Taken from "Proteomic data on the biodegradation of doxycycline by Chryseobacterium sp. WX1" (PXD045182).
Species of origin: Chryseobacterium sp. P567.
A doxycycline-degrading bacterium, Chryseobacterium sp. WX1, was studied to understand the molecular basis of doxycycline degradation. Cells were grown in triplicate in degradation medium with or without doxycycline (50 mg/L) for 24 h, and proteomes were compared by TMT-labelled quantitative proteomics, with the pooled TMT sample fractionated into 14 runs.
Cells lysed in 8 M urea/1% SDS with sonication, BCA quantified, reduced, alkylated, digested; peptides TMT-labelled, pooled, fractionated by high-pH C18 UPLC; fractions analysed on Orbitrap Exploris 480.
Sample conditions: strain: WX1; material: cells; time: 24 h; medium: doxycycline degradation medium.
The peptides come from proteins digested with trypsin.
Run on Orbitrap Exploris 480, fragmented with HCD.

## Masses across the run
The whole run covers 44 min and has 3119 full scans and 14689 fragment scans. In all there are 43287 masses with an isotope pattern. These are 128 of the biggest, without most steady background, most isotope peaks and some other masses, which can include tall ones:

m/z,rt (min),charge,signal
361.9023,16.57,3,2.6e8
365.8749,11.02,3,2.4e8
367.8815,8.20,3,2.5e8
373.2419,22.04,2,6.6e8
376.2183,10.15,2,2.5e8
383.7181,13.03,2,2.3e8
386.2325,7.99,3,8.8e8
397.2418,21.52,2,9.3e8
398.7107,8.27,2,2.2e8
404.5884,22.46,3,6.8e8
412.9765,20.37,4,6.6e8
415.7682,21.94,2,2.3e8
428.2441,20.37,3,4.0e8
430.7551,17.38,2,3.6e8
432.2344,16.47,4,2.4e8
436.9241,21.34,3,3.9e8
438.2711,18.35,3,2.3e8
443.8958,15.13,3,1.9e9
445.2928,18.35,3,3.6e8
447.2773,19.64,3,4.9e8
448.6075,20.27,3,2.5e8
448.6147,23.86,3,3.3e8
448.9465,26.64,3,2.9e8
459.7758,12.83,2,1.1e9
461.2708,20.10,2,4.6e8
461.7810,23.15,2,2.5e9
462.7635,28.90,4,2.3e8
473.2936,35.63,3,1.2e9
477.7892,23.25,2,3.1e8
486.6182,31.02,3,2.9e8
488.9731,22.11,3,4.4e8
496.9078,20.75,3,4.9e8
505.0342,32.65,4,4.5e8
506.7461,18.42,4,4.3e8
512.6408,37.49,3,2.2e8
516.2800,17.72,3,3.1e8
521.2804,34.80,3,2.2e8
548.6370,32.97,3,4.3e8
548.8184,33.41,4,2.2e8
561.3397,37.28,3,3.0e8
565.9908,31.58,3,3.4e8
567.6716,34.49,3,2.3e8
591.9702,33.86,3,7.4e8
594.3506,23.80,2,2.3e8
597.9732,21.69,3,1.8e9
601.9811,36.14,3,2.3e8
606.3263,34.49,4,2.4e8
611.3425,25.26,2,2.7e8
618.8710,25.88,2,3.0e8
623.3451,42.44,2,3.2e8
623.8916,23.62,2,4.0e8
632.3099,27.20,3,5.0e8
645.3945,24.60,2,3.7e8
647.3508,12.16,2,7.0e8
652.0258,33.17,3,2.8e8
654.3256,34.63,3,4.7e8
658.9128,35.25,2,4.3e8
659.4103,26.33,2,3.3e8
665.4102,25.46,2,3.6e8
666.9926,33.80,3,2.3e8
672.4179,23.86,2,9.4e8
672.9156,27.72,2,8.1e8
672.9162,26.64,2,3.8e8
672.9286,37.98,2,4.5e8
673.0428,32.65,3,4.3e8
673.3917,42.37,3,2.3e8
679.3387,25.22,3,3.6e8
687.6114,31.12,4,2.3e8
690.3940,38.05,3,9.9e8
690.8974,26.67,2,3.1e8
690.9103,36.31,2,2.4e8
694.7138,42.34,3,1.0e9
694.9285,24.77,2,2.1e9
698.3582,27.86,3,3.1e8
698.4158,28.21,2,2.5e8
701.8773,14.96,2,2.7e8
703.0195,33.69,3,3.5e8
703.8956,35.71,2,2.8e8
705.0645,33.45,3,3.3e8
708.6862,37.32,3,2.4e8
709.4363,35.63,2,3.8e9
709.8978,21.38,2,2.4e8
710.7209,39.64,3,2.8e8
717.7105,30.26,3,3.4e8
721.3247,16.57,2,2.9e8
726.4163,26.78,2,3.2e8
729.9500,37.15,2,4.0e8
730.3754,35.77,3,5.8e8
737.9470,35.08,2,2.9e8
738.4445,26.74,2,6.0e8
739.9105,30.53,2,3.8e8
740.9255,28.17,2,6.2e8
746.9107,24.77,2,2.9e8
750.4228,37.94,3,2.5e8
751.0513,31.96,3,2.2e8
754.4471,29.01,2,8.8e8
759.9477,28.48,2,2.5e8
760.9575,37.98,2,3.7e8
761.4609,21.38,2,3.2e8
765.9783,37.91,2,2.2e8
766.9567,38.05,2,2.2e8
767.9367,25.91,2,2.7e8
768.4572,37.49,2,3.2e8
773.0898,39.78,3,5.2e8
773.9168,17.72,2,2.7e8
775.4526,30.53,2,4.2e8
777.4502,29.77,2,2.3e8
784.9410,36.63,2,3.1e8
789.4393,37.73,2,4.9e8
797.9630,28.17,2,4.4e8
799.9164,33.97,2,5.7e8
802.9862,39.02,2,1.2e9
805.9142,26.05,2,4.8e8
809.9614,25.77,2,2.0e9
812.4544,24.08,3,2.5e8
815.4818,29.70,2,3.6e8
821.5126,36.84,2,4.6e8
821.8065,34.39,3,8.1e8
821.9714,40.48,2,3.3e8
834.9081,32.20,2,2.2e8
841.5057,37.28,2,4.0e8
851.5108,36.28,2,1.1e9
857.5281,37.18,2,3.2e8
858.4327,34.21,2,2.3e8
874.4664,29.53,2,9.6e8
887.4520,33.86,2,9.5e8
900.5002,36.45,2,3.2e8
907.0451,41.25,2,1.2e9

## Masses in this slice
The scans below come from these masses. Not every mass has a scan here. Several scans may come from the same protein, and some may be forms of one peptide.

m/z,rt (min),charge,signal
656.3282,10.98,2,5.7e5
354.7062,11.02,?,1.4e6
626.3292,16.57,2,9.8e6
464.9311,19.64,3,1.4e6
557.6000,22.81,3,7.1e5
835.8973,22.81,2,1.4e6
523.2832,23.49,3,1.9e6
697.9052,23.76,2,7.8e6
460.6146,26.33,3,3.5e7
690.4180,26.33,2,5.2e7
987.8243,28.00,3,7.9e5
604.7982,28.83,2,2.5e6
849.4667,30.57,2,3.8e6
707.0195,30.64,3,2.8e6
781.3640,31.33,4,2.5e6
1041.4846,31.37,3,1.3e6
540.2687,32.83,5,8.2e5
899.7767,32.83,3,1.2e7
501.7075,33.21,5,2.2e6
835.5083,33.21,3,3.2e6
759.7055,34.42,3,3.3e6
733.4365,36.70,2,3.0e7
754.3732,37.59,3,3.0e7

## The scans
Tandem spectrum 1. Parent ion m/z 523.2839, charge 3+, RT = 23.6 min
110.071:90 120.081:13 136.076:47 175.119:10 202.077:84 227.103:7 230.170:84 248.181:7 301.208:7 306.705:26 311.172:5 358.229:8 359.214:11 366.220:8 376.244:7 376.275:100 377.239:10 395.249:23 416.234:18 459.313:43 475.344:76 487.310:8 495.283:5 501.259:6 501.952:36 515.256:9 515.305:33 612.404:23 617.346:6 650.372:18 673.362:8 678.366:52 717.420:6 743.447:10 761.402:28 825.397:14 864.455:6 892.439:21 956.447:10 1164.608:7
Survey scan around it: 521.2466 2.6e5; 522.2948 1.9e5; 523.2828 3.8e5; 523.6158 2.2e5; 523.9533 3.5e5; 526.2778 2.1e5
Assignments:
y1	376.28
y2	475.34
y3	612.40
y3++	306.71
y4	743.45
b2	416.23
b3	515.31
b4	678.37
b5	825.40
b6	956.45
b5-CH4SO	761.40
b6-CH4SO	892.44
a3	487.31
a4	650.37
parent-CH4SO+++	501.95
H immonium	110.07
Y immonium	136.08
whole tag	230.17
Rank 1: [TMT6plex]-GEVYM[Oxidation]MHVK[TMT6plex] [firm, 98%]
Protein: Uncharacterized protein (EU348_18085, A0A411DRI6, Chryseobacterium indologenes)

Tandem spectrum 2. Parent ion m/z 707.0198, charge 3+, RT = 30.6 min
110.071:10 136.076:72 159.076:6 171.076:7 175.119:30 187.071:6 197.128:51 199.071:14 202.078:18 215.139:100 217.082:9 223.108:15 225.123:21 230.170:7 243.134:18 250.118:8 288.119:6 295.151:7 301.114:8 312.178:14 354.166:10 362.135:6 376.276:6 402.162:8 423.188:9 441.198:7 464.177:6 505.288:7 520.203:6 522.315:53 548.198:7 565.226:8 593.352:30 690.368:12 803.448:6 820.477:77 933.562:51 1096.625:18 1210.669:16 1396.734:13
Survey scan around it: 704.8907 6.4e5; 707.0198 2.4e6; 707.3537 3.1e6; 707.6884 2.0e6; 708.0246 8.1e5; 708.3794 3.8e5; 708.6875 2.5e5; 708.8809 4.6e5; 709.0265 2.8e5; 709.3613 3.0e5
Assignments:
y1	175.12
y2	312.18
y4	522.32
y5	593.35
y7	820.48
y8	933.56
y9	1096.63
y10	1210.67
y12	1396.73
b2	243.13
y2-NH3	295.15
y4-NH3	505.29
y6-NH3	690.37
y7-NH3	803.45
b2-H2O	225.12
b3-H2O	354.17
b4-H2O	441.20
a2	215.14
internal TG	159.08
internal GE	187.07
internal ES-H2O	199.07
internal ES	217.08
internal TGE	288.12
internal GEN	301.11
internal TGEN	402.16
internal GENY	464.18
H immonium	110.07
Y immonium	136.08
Rank 1: EIESYTGENYLINAPIHR [firm, 99%]
Protein: FAD-binding oxidoreductase (EU348_15020, A0A411DPW9, Chryseobacterium indologenes)

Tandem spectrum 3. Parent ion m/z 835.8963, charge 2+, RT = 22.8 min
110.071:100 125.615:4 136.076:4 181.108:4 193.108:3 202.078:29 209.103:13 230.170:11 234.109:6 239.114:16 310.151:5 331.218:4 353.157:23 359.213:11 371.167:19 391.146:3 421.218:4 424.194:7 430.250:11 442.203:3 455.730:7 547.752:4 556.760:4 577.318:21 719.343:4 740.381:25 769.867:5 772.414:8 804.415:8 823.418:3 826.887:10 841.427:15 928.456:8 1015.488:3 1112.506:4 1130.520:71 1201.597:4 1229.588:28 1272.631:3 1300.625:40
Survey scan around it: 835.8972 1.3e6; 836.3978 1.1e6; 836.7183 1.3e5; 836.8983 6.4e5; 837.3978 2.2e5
Assignments:
y2	234.11
y3	371.17
y4	442.20
b1	359.21
b2	430.25
b3	577.32
b4	740.38
b5	841.43
b6	928.46
b7	1015.49
b8	1130.52
b9	1229.59
b10	1300.63
b11++	719.34
b12++	769.87
y3-H2O	353.16
y4-H2O	424.19
b5-H2O	823.42
b8-H2O	1112.51
a1	331.22
a9	1201.60
a10	1272.63
parent-H2O++	826.89
internal AH-CO	181.11
internal AH	209.10
internal HT	239.11
internal AHT	310.15
internal TSSD	391.15
H immonium	110.07
Y immonium	136.08
whole tag	230.17
Rank 1: [TMT6plex]-EAFYTSSDVAHTN [firm, 99%]
Protein: TonB-dependent receptor (EU348_13165, A0A411DP26, Chryseobacterium indologenes)

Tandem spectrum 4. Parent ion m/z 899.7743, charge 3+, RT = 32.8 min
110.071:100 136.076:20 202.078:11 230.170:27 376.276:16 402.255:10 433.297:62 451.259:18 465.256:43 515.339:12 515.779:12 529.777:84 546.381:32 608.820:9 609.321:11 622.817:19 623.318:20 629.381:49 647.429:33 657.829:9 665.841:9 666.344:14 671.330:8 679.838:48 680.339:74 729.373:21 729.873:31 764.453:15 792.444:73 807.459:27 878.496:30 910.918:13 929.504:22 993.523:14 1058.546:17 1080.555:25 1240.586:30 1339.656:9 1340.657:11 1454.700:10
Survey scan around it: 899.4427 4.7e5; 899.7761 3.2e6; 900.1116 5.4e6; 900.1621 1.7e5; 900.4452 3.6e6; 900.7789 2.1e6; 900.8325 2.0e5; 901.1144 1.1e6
Assignments:
y1	376.28
y2	433.30
y3	546.38
y4	647.43
y5	807.46
y6	878.50
y7	993.52
y8	1080.56
y9	1240.59
y10	1339.66
b2	402.26
b3	515.34
b4	629.38
b5	792.44
b6	929.50
b6++	465.26
b7	1058.55
b7++	529.78
b8++	622.82
b9++	679.84
b10++	729.37
b9-H2O	1340.66
b9-NH3++	671.33
a5	764.45
H immonium	110.07
Y immonium	136.08
whole tag	230.17
b8++ 13C	623.32
b9++ 13C	680.34
b10++ 13C	729.87
Rank 1: [TMT6plex]-TALNYHEWNVC[Carbamidomethyl]SDAC[Carbamidomethyl]TLGK[TMT6plex] [firm, 99%]
Protein: DUF3109 family protein (EU348_05565, A0A411DJZ9, Chryseobacterium indologenes)

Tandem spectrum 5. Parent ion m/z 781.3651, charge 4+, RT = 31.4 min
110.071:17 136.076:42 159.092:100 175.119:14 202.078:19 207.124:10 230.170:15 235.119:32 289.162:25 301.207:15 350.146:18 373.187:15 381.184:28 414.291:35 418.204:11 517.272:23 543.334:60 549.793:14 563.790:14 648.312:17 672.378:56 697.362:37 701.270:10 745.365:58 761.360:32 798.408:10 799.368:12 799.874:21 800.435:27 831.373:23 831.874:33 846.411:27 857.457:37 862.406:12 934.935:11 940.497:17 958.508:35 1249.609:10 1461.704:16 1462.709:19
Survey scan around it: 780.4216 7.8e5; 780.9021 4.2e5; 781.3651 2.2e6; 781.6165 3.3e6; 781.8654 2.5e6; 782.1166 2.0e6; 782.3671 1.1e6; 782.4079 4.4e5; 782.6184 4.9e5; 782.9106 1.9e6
Assignments:
y1	175.12
y2	289.16
y3	418.20
y4	517.27
y5	648.31
y6	745.37
y6++	373.19
y7	846.41
y14++	831.37
b1	301.21
b2	414.29
b3	543.33
b4	672.38
b5	800.44
b6	857.46
b7	958.51
b11	1461.70
b7-H2O	940.50
internal PH-CO	207.12
internal PH	235.12
internal DPH	350.15
H immonium	110.07
Y immonium	136.08
W immonium	159.09
whole tag	230.17
y14++ 13C	831.87
b11 13C	1462.71
Rank 1: [TMT6plex]-ALEEQGTWTTDPHDGM[Oxidation]YVTPMVENR [firm, 98%]
Protein: DUF3109 family protein (EU348_05565, A0A411DJZ9, Chryseobacterium indologenes)

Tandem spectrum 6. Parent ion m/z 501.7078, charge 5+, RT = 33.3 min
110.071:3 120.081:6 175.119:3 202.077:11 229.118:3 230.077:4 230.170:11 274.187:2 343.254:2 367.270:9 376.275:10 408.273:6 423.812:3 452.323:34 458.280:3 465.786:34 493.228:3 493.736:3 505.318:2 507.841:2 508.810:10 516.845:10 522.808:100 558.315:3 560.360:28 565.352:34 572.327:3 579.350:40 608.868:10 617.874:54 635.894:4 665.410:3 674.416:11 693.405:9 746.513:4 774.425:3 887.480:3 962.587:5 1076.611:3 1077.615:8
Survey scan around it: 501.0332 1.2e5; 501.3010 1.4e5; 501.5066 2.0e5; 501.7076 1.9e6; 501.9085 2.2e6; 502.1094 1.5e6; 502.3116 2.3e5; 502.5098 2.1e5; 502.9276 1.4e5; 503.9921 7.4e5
Assignments:
y1	376.28
y2++	367.27
y3++	423.81
y4++	452.32
y5++	516.85
y6++	560.36
y7++	617.87
y8++	674.42
b1	343.25
b2	458.28
b3++	408.27
b4++	465.79
b5++	522.81
b6++	579.35
b7++	635.89
b8++	693.41
y5-H2O++	507.84
y7-H2O++	608.87
y8-H2O++	665.41
internal LD	229.12
internal DN	230.08
whole tag	230.17
Rank 1: [TMT6plex]-LDK[TMT6plex]DNILDSEGIK[TMT6plex]K[TMT6plex] [firm, 99%]
Protein: Band 7 family protein (AOB46_13945, A0A0N0IVG0, Chryseobacterium indologenes)

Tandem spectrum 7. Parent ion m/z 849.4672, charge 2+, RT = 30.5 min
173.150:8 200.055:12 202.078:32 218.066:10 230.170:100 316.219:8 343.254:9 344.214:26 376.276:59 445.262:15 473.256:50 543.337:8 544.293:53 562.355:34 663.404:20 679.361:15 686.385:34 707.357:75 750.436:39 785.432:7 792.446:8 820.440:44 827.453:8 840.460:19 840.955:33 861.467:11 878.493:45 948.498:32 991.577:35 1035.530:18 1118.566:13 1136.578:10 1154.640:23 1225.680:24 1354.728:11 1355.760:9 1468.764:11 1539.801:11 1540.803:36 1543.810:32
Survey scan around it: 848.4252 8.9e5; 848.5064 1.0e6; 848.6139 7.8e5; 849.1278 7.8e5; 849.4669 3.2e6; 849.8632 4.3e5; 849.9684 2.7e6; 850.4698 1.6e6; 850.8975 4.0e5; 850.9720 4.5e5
Assignments:
y1	376.28
y2	562.36
y3	663.40
y4	750.44
y5	878.49
y6	991.58
y7	1154.64
y8	1225.68
y9	1354.73
b1	344.21
b2	473.26
b3	544.29
b4	707.36
b5	820.44
b6	948.50
b7	1035.53
b8	1136.58
y5-NH3	861.47
b8-H2O	1118.57
a1	316.22
a2	445.26
a4	679.36
a5	792.45
parent-H2O++	840.46
parent-NH3++	840.96
whole tag	230.17
Rank 1: [TMT6plex]-NEAYIQSTWK[TMT6plex] [firm, 99%]
Protein: Patatin (EU348_19140, A0A411DS57, Chryseobacterium indologenes)

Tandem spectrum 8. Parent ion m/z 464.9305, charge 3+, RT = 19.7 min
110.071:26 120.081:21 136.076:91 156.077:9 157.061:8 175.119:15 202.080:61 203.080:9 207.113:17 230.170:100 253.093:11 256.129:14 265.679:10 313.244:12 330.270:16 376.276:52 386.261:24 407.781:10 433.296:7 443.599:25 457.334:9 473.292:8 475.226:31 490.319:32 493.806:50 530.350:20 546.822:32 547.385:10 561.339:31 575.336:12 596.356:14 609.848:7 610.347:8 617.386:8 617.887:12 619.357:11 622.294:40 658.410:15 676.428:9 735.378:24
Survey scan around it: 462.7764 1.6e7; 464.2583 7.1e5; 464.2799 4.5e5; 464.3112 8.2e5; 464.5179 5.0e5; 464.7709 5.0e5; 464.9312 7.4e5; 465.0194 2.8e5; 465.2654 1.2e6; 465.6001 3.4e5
Assignments:
y1	175.12
y4	475.23
y5	622.29
y6	735.38
y7++	546.82
y8++	596.36
b2	202.08
b4	658.41
F immonium	120.08
whole tag	230.17
Rank 1: SNVK[TMT6plex]LFGNER [firm, 99%]
Protein: DUF4421 domain-containing protein (EU348_14185, A0A411DPH8, Chryseobacterium indologenes)

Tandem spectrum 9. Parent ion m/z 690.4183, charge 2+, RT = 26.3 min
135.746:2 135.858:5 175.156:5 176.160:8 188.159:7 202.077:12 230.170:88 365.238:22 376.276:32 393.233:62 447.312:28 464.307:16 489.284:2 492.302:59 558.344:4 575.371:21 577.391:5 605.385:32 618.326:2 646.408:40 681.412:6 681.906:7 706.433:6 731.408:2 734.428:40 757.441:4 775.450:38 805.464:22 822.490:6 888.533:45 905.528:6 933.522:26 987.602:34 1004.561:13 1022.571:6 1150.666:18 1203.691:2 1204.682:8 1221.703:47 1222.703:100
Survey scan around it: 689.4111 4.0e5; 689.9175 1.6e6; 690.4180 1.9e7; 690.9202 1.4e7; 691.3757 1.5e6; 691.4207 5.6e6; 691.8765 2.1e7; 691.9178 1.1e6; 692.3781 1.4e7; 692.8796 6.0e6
Assignments:
y1	376.28
y2	447.31
y3	575.37
y4	646.41
y5	775.45
y6	888.53
y7	987.60
b1	393.23
b2	492.30
b3	605.39
b4	734.43
b5	805.46
b6	933.52
b7	1004.56
y3-NH3	558.34
y5-H2O	757.44
a1	365.24
a2	464.31
a3	577.39
a4	706.43
a6	905.53
parent-H2O++	681.41
parent-NH3++	681.91
whole tag	230.17
Rank 1: [TMT6plex]-YVIEAQAK[TMT6plex] [firm, 99%]
Protein: Band 7 family protein (AOB46_13945, A0A0N0IVG0, Chryseobacterium indologenes)

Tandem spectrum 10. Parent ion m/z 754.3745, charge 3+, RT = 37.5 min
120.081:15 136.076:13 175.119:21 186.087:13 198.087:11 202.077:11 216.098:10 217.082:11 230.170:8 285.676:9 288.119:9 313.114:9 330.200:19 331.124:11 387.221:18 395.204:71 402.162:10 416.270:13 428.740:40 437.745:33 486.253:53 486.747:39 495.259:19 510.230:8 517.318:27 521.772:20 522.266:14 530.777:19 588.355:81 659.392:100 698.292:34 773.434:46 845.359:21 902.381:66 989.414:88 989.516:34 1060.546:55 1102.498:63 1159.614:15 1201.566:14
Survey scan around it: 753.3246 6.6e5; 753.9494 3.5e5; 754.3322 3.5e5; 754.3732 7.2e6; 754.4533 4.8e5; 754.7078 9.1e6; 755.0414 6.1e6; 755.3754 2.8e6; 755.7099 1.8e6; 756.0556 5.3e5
Assignments:
y1	175.12
y3	395.20
y4	510.23
y6	698.29
y7	845.36
y8	902.38
y9	989.41
y10	1102.50
y11	1201.57
b2	416.27
b3	517.32
b4	588.36
b5	659.39
b6	773.43
b8	989.52
b9	1060.55
b10	1159.61
internal AN	186.09
internal NT-H2O	198.09
internal NT	216.10
internal TD	217.08
internal TDA	288.12
internal NTD-H2O	313.11
internal NTD	331.12
internal ANTD	402.16
F immonium	120.08
Y immonium	136.08
whole tag	230.17
Rank 1: [TMT6plex]-SVTAANTDAVLSGFGMDGYR [firm, 99%]
Protein: 3-dehydroquinate dehydratase (aroQ, A0AAD0YYE1, Chryseobacterium indologenes)

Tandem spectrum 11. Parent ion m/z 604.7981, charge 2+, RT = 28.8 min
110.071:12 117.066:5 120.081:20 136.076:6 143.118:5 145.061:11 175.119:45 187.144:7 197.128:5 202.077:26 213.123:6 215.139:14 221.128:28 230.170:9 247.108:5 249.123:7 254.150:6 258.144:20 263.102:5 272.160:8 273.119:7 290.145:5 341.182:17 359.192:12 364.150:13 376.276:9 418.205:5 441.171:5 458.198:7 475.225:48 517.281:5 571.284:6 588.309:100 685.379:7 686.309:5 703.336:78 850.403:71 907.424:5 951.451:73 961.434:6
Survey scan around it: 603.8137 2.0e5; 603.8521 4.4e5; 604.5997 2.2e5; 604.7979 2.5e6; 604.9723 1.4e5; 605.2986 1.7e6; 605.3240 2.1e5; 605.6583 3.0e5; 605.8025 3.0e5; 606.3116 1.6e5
Assignments:
y1	175.12
y2	290.15
y3	418.21
y4	475.23
y5	588.31
y6	703.34
y7	850.40
y8	951.45
b2	145.06
b3	258.14
b4	359.19
y2-NH3	273.12
y4-NH3	458.20
y5-NH3	571.28
y6-NH3	686.31
b4-H2O	341.18
a2	117.07
internal LT-CO	187.14
internal LT-H2O	197.13
internal LT	215.14
internal TF-CO	221.13
internal TF	249.12
internal GLT-H2O	254.15
internal FD	263.10
internal GLT	272.16
internal TFD	364.15
F immonium	120.08
Rank 1: SGLTFDLGQDR [firm, 99%]
Protein: TonB-dependent receptor (EU348_13165, A0A411DP26, Chryseobacterium indologenes)

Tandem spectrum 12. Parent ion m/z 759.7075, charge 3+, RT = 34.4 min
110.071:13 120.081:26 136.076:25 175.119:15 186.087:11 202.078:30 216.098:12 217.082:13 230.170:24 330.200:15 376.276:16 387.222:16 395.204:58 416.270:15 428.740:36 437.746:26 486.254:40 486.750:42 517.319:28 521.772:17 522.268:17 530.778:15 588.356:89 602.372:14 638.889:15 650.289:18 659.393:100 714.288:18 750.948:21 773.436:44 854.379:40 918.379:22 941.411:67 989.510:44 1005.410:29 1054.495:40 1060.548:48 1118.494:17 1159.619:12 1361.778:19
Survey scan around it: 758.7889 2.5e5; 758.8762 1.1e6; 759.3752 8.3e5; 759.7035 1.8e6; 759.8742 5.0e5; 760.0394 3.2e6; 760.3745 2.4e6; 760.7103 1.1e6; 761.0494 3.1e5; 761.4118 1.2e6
Compared with scan 10, this peptide measures about 16.00 Da heavier. Shared peaks include that scan's b4, b5, b6, b8, b9, b10, y1 and y3. Shifted by that mass: scan 10's y6 to 714.29, y8 to 918.38, y9 to 1005.41, y10 to 1118.49.
Assignments:
y1	175.12
y3	395.20
y6	714.29
y8	918.38
y9	1005.41
y10	1118.49
b2	416.27
b3	517.32
b4	588.36
b5	659.39
b6	773.44
b8	989.51
b9	1060.55
b10	1159.62
y6-CH4SO	650.29
y8-CH4SO	854.38
y9-CH4SO	941.41
y10-CH4SO	1054.50
internal AN	186.09
internal NT	216.10
internal TD	217.08
F immonium	120.08
Y immonium	136.08
whole tag	230.17
Rank 1: [TMT6plex]-SVTAANTDAVLSGFGM[Oxidation]DGYR [firm, 99%]
Protein: 3-dehydroquinate dehydratase (aroQ, A0AAD0YYE1, Chryseobacterium indologenes)

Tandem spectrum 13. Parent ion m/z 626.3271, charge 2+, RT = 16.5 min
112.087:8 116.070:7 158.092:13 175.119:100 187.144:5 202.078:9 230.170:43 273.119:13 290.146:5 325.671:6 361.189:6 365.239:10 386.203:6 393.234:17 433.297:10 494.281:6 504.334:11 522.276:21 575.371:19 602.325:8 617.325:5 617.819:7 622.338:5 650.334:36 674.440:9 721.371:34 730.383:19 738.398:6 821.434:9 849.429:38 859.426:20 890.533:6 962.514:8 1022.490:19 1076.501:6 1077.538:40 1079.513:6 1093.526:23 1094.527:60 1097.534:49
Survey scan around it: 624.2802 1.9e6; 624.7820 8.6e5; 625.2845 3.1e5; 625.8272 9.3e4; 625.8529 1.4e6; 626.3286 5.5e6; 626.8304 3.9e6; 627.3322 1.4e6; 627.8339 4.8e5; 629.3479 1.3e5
Assignments:
y1	175.12
y2	290.15
y5	602.33
y6	730.38
y7	859.43
b1	393.23
b2	522.28
b3	650.33
b4	721.37
b5	849.43
b6	962.51
b7	1077.54
y1-NH3	158.09
y2-NH3	273.12
y3-NH3	386.20
a1	365.24
a2	494.28
a3	622.34
a5	821.43
parent-H2O++	617.33
parent-NH3++	617.82
R-NH3 immonium	112.09
whole tag	230.17
Rank 1: [TMT6plex]-YEQAQLDR [firm, 99%]
Protein: Lipoprotein (EU348_05975, A0A411DK64, Chryseobacterium indologenes)

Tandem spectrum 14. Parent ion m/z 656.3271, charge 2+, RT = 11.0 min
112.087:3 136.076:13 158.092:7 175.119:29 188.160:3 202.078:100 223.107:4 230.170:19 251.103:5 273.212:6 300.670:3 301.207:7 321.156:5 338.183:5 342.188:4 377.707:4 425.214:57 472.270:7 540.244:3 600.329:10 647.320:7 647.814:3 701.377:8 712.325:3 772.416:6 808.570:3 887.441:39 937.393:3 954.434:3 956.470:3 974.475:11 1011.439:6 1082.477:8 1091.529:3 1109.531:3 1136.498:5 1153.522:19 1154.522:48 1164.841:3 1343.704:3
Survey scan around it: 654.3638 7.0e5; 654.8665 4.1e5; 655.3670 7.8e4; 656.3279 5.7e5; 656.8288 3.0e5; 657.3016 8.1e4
Assignments:
y1	175.12
y2	338.18
y3	425.21
y4	540.24
y6	712.33
y8	954.43
y9	1011.44
b1	301.21
b3	472.27
b4	600.33
b5	701.38
b6	772.42
b7	887.44
b8	974.48
y1-NH3	158.09
y2-NH3	321.16
y8-NH3	937.39
b8-H2O	956.47
a1	273.21
parent-H2O++	647.32
parent-NH3++	647.81
internal SY-CO	223.11
internal SY	251.10
R-NH3 immonium	112.09
Y immonium	136.08
whole tag	230.17
Rank 1: [TMT6plex]-AGNQTAN[Deamidated]SYR [firm, 99%]
Protein: Endolytic murein transglycosylase (mltG, A0A411DM23, Chryseobacterium indologenes)

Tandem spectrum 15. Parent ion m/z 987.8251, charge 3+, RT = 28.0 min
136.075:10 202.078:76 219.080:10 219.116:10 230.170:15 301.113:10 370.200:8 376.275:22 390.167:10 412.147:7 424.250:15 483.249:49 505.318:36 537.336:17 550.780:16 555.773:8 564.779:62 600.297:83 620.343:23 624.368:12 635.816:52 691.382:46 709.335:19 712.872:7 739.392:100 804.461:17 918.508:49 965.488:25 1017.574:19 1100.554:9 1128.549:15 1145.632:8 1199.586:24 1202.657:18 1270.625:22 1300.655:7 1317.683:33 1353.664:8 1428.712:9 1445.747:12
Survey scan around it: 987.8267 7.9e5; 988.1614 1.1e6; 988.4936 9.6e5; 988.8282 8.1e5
Assignments:
y1	376.28
y2	505.32
y3	620.34
y4	691.38
y5	804.46
y6	918.51
y7	1017.57
y8	1145.63
y9	1202.66
y10	1317.68
y11	1445.75
b2	424.25
b3	537.34
b4	624.37
b5	739.39
b5++	370.20
b7	965.49
b7++	483.25
b8	1128.55
b8++	564.78
b9	1199.59
b9++	600.30
b10	1270.63
b10++	635.82
b11++	709.34
y10-NH3	1300.66
y11-NH3	1428.71
b8-H2O++	555.77
b11-CH4SO	1353.66
a8	1100.55
internal AM[Oxidation]	219.08
internal QN[Deamidated]G	301.11
internal PEY	390.17
Y immonium	136.08
whole tag	230.17
Rank 1: [TMT6plex]-GHISDPEYAAM[Oxidation]VQN[Deamidated]GQVNLADEK[TMT6plex] [good, 90%]
Protein: DUF4421 domain-containing protein (EU348_14185, A0A411DPH8, Chryseobacterium indologenes)

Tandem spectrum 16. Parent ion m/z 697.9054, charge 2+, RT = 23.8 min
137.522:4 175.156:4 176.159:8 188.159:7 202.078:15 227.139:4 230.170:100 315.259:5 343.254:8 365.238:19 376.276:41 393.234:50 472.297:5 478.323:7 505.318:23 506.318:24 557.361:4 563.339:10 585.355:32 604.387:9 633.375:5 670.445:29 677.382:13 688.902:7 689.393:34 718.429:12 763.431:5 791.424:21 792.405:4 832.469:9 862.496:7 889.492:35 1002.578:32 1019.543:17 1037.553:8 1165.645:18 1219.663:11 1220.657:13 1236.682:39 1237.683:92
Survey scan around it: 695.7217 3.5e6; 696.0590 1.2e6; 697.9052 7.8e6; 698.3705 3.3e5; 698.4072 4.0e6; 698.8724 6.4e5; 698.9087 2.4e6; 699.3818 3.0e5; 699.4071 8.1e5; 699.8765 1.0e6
Assignments:
y1	376.28
y2	505.32
y3	604.39
y4	718.43
y5	832.47
y6	889.49
y7	1002.58
b1	393.23
b2	506.32
b3	563.34
b4	677.38
b5	791.42
b7	1019.54
a1	365.24
a2	478.32
a5	763.43
parent-H2O++	688.90
parent-NH3++	689.39
whole tag	230.17
Rank 1: [TMT6plex]-YLGNNVEK[TMT6plex] [firm, 99%]
Protein: Endolytic murein transglycosylase (mltG, A0A411DM23, Chryseobacterium indologenes)

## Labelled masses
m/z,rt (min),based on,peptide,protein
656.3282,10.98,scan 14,[TMT6plex]-AGNQTAN[Deamidated]SYR,mltG
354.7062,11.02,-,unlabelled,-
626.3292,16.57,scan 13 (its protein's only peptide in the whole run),[TMT6plex]-YEQAQLDR,Lipoprotein (A0A411DK64) (rests on one peptide)
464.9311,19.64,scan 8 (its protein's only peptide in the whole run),SNVK[TMT6plex]LFGNER,DUF4421 domain-containing protein (A0A411DPH8) (rests on one peptide)
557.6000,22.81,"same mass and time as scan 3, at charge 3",[TMT6plex]-EAFYTSSDVAHTN,TonB-dependent receptor (A0A411DP26)
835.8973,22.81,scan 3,[TMT6plex]-EAFYTSSDVAHTN,TonB-dependent receptor (A0A411DP26)
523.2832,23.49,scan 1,[TMT6plex]-GEVYM[Oxidation]MHVK[TMT6plex],Uncharacterized protein (A0A411DRI6)
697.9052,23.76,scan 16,[TMT6plex]-YLGNNVEK[TMT6plex],mltG
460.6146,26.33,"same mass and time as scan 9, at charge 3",[TMT6plex]-YVIEAQAK[TMT6plex],Band 7 family protein (A0A0N0IVG0)
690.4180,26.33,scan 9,[TMT6plex]-YVIEAQAK[TMT6plex],Band 7 family protein (A0A0N0IVG0)
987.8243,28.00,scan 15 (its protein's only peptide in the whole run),[TMT6plex]-GHISDPEYAAM[Oxidation]VQN[Deamidated]GQVNLADEK[TMT6plex],DUF4421 domain-containing protein (A0A411DPH8) (rests on one peptide)
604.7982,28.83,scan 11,SGLTFDLGQDR,TonB-dependent receptor (A0A411DP26)
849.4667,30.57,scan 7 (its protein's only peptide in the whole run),[TMT6plex]-NEAYIQSTWK[TMT6plex],Patatin (A0A411DS57) (rests on one peptide)
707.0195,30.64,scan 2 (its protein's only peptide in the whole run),EIESYTGENYLINAPIHR,FAD-binding oxidoreductase (A0A411DPW9) (rests on one peptide)
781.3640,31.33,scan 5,[TMT6plex]-ALEEQGTWTTDPHDGM[Oxidation]YVTPMVENR,DUF3109 family protein (A0A411DJZ9)
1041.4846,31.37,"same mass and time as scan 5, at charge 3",[TMT6plex]-ALEEQGTWTTDPHDGM[Oxidation]YVTPMVENR,DUF3109 family protein (A0A411DJZ9)
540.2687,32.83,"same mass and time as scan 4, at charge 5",[TMT6plex]-TALNYHEWNVC[Carbamidomethyl]SDAC[Carbamidomethyl]TLGK[TMT6plex],DUF3109 family protein (A0A411DJZ9)
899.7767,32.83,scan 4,[TMT6plex]-TALNYHEWNVC[Carbamidomethyl]SDAC[Carbamidomethyl]TLGK[TMT6plex],DUF3109 family protein (A0A411DJZ9)
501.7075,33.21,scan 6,[TMT6plex]-LDK[TMT6plex]DNILDSEGIK[TMT6plex]K[TMT6plex],Band 7 family protein (A0A0N0IVG0)
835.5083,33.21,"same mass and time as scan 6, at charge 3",[TMT6plex]-LDK[TMT6plex]DNILDSEGIK[TMT6plex]K[TMT6plex],Band 7 family protein (A0A0N0IVG0)
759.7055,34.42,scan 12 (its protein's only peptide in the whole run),[TMT6plex]-SVTAANTDAVLSGFGM[Oxidation]DGYR,aroQ (rests on one peptide)
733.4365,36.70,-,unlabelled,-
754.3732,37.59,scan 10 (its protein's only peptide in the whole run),[TMT6plex]-SVTAANTDAVLSGFGMDGYR,aroQ (rests on one peptide)

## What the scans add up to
- Scans 3 and 11: 2 peptides of TonB-dependent receptor (EU348_13165, A0A411DP26, Chryseobacterium indologenes). These scans cover residues 222-232 and 267-279 of its 741 residues.
- Scans 4 and 5: 2 peptides of DUF3109 family protein (EU348_05565, A0A411DJZ9, Chryseobacterium indologenes). These scans cover residues 65-89 and 137-155 of its 194 residues.
- Scans 6 and 9: 2 peptides of Band 7 family protein (AOB46_13945, A0A0N0IVG0, Chryseobacterium indologenes). These scans cover residues 187-200 and 417-424 of its 673 residues.
- Scans 8 and 15: 2 peptides of DUF4421 domain-containing protein (EU348_14185, A0A411DPH8, Chryseobacterium indologenes). These scans cover residues 151-173 and 219-228 of its 303 residues.
- Scans 14 and 16: 2 peptides of Endolytic murein transglycosylase (mltG, A0A411DM23, Chryseobacterium indologenes). These scans cover residues 27-34 and 98-107 of its 341 residues.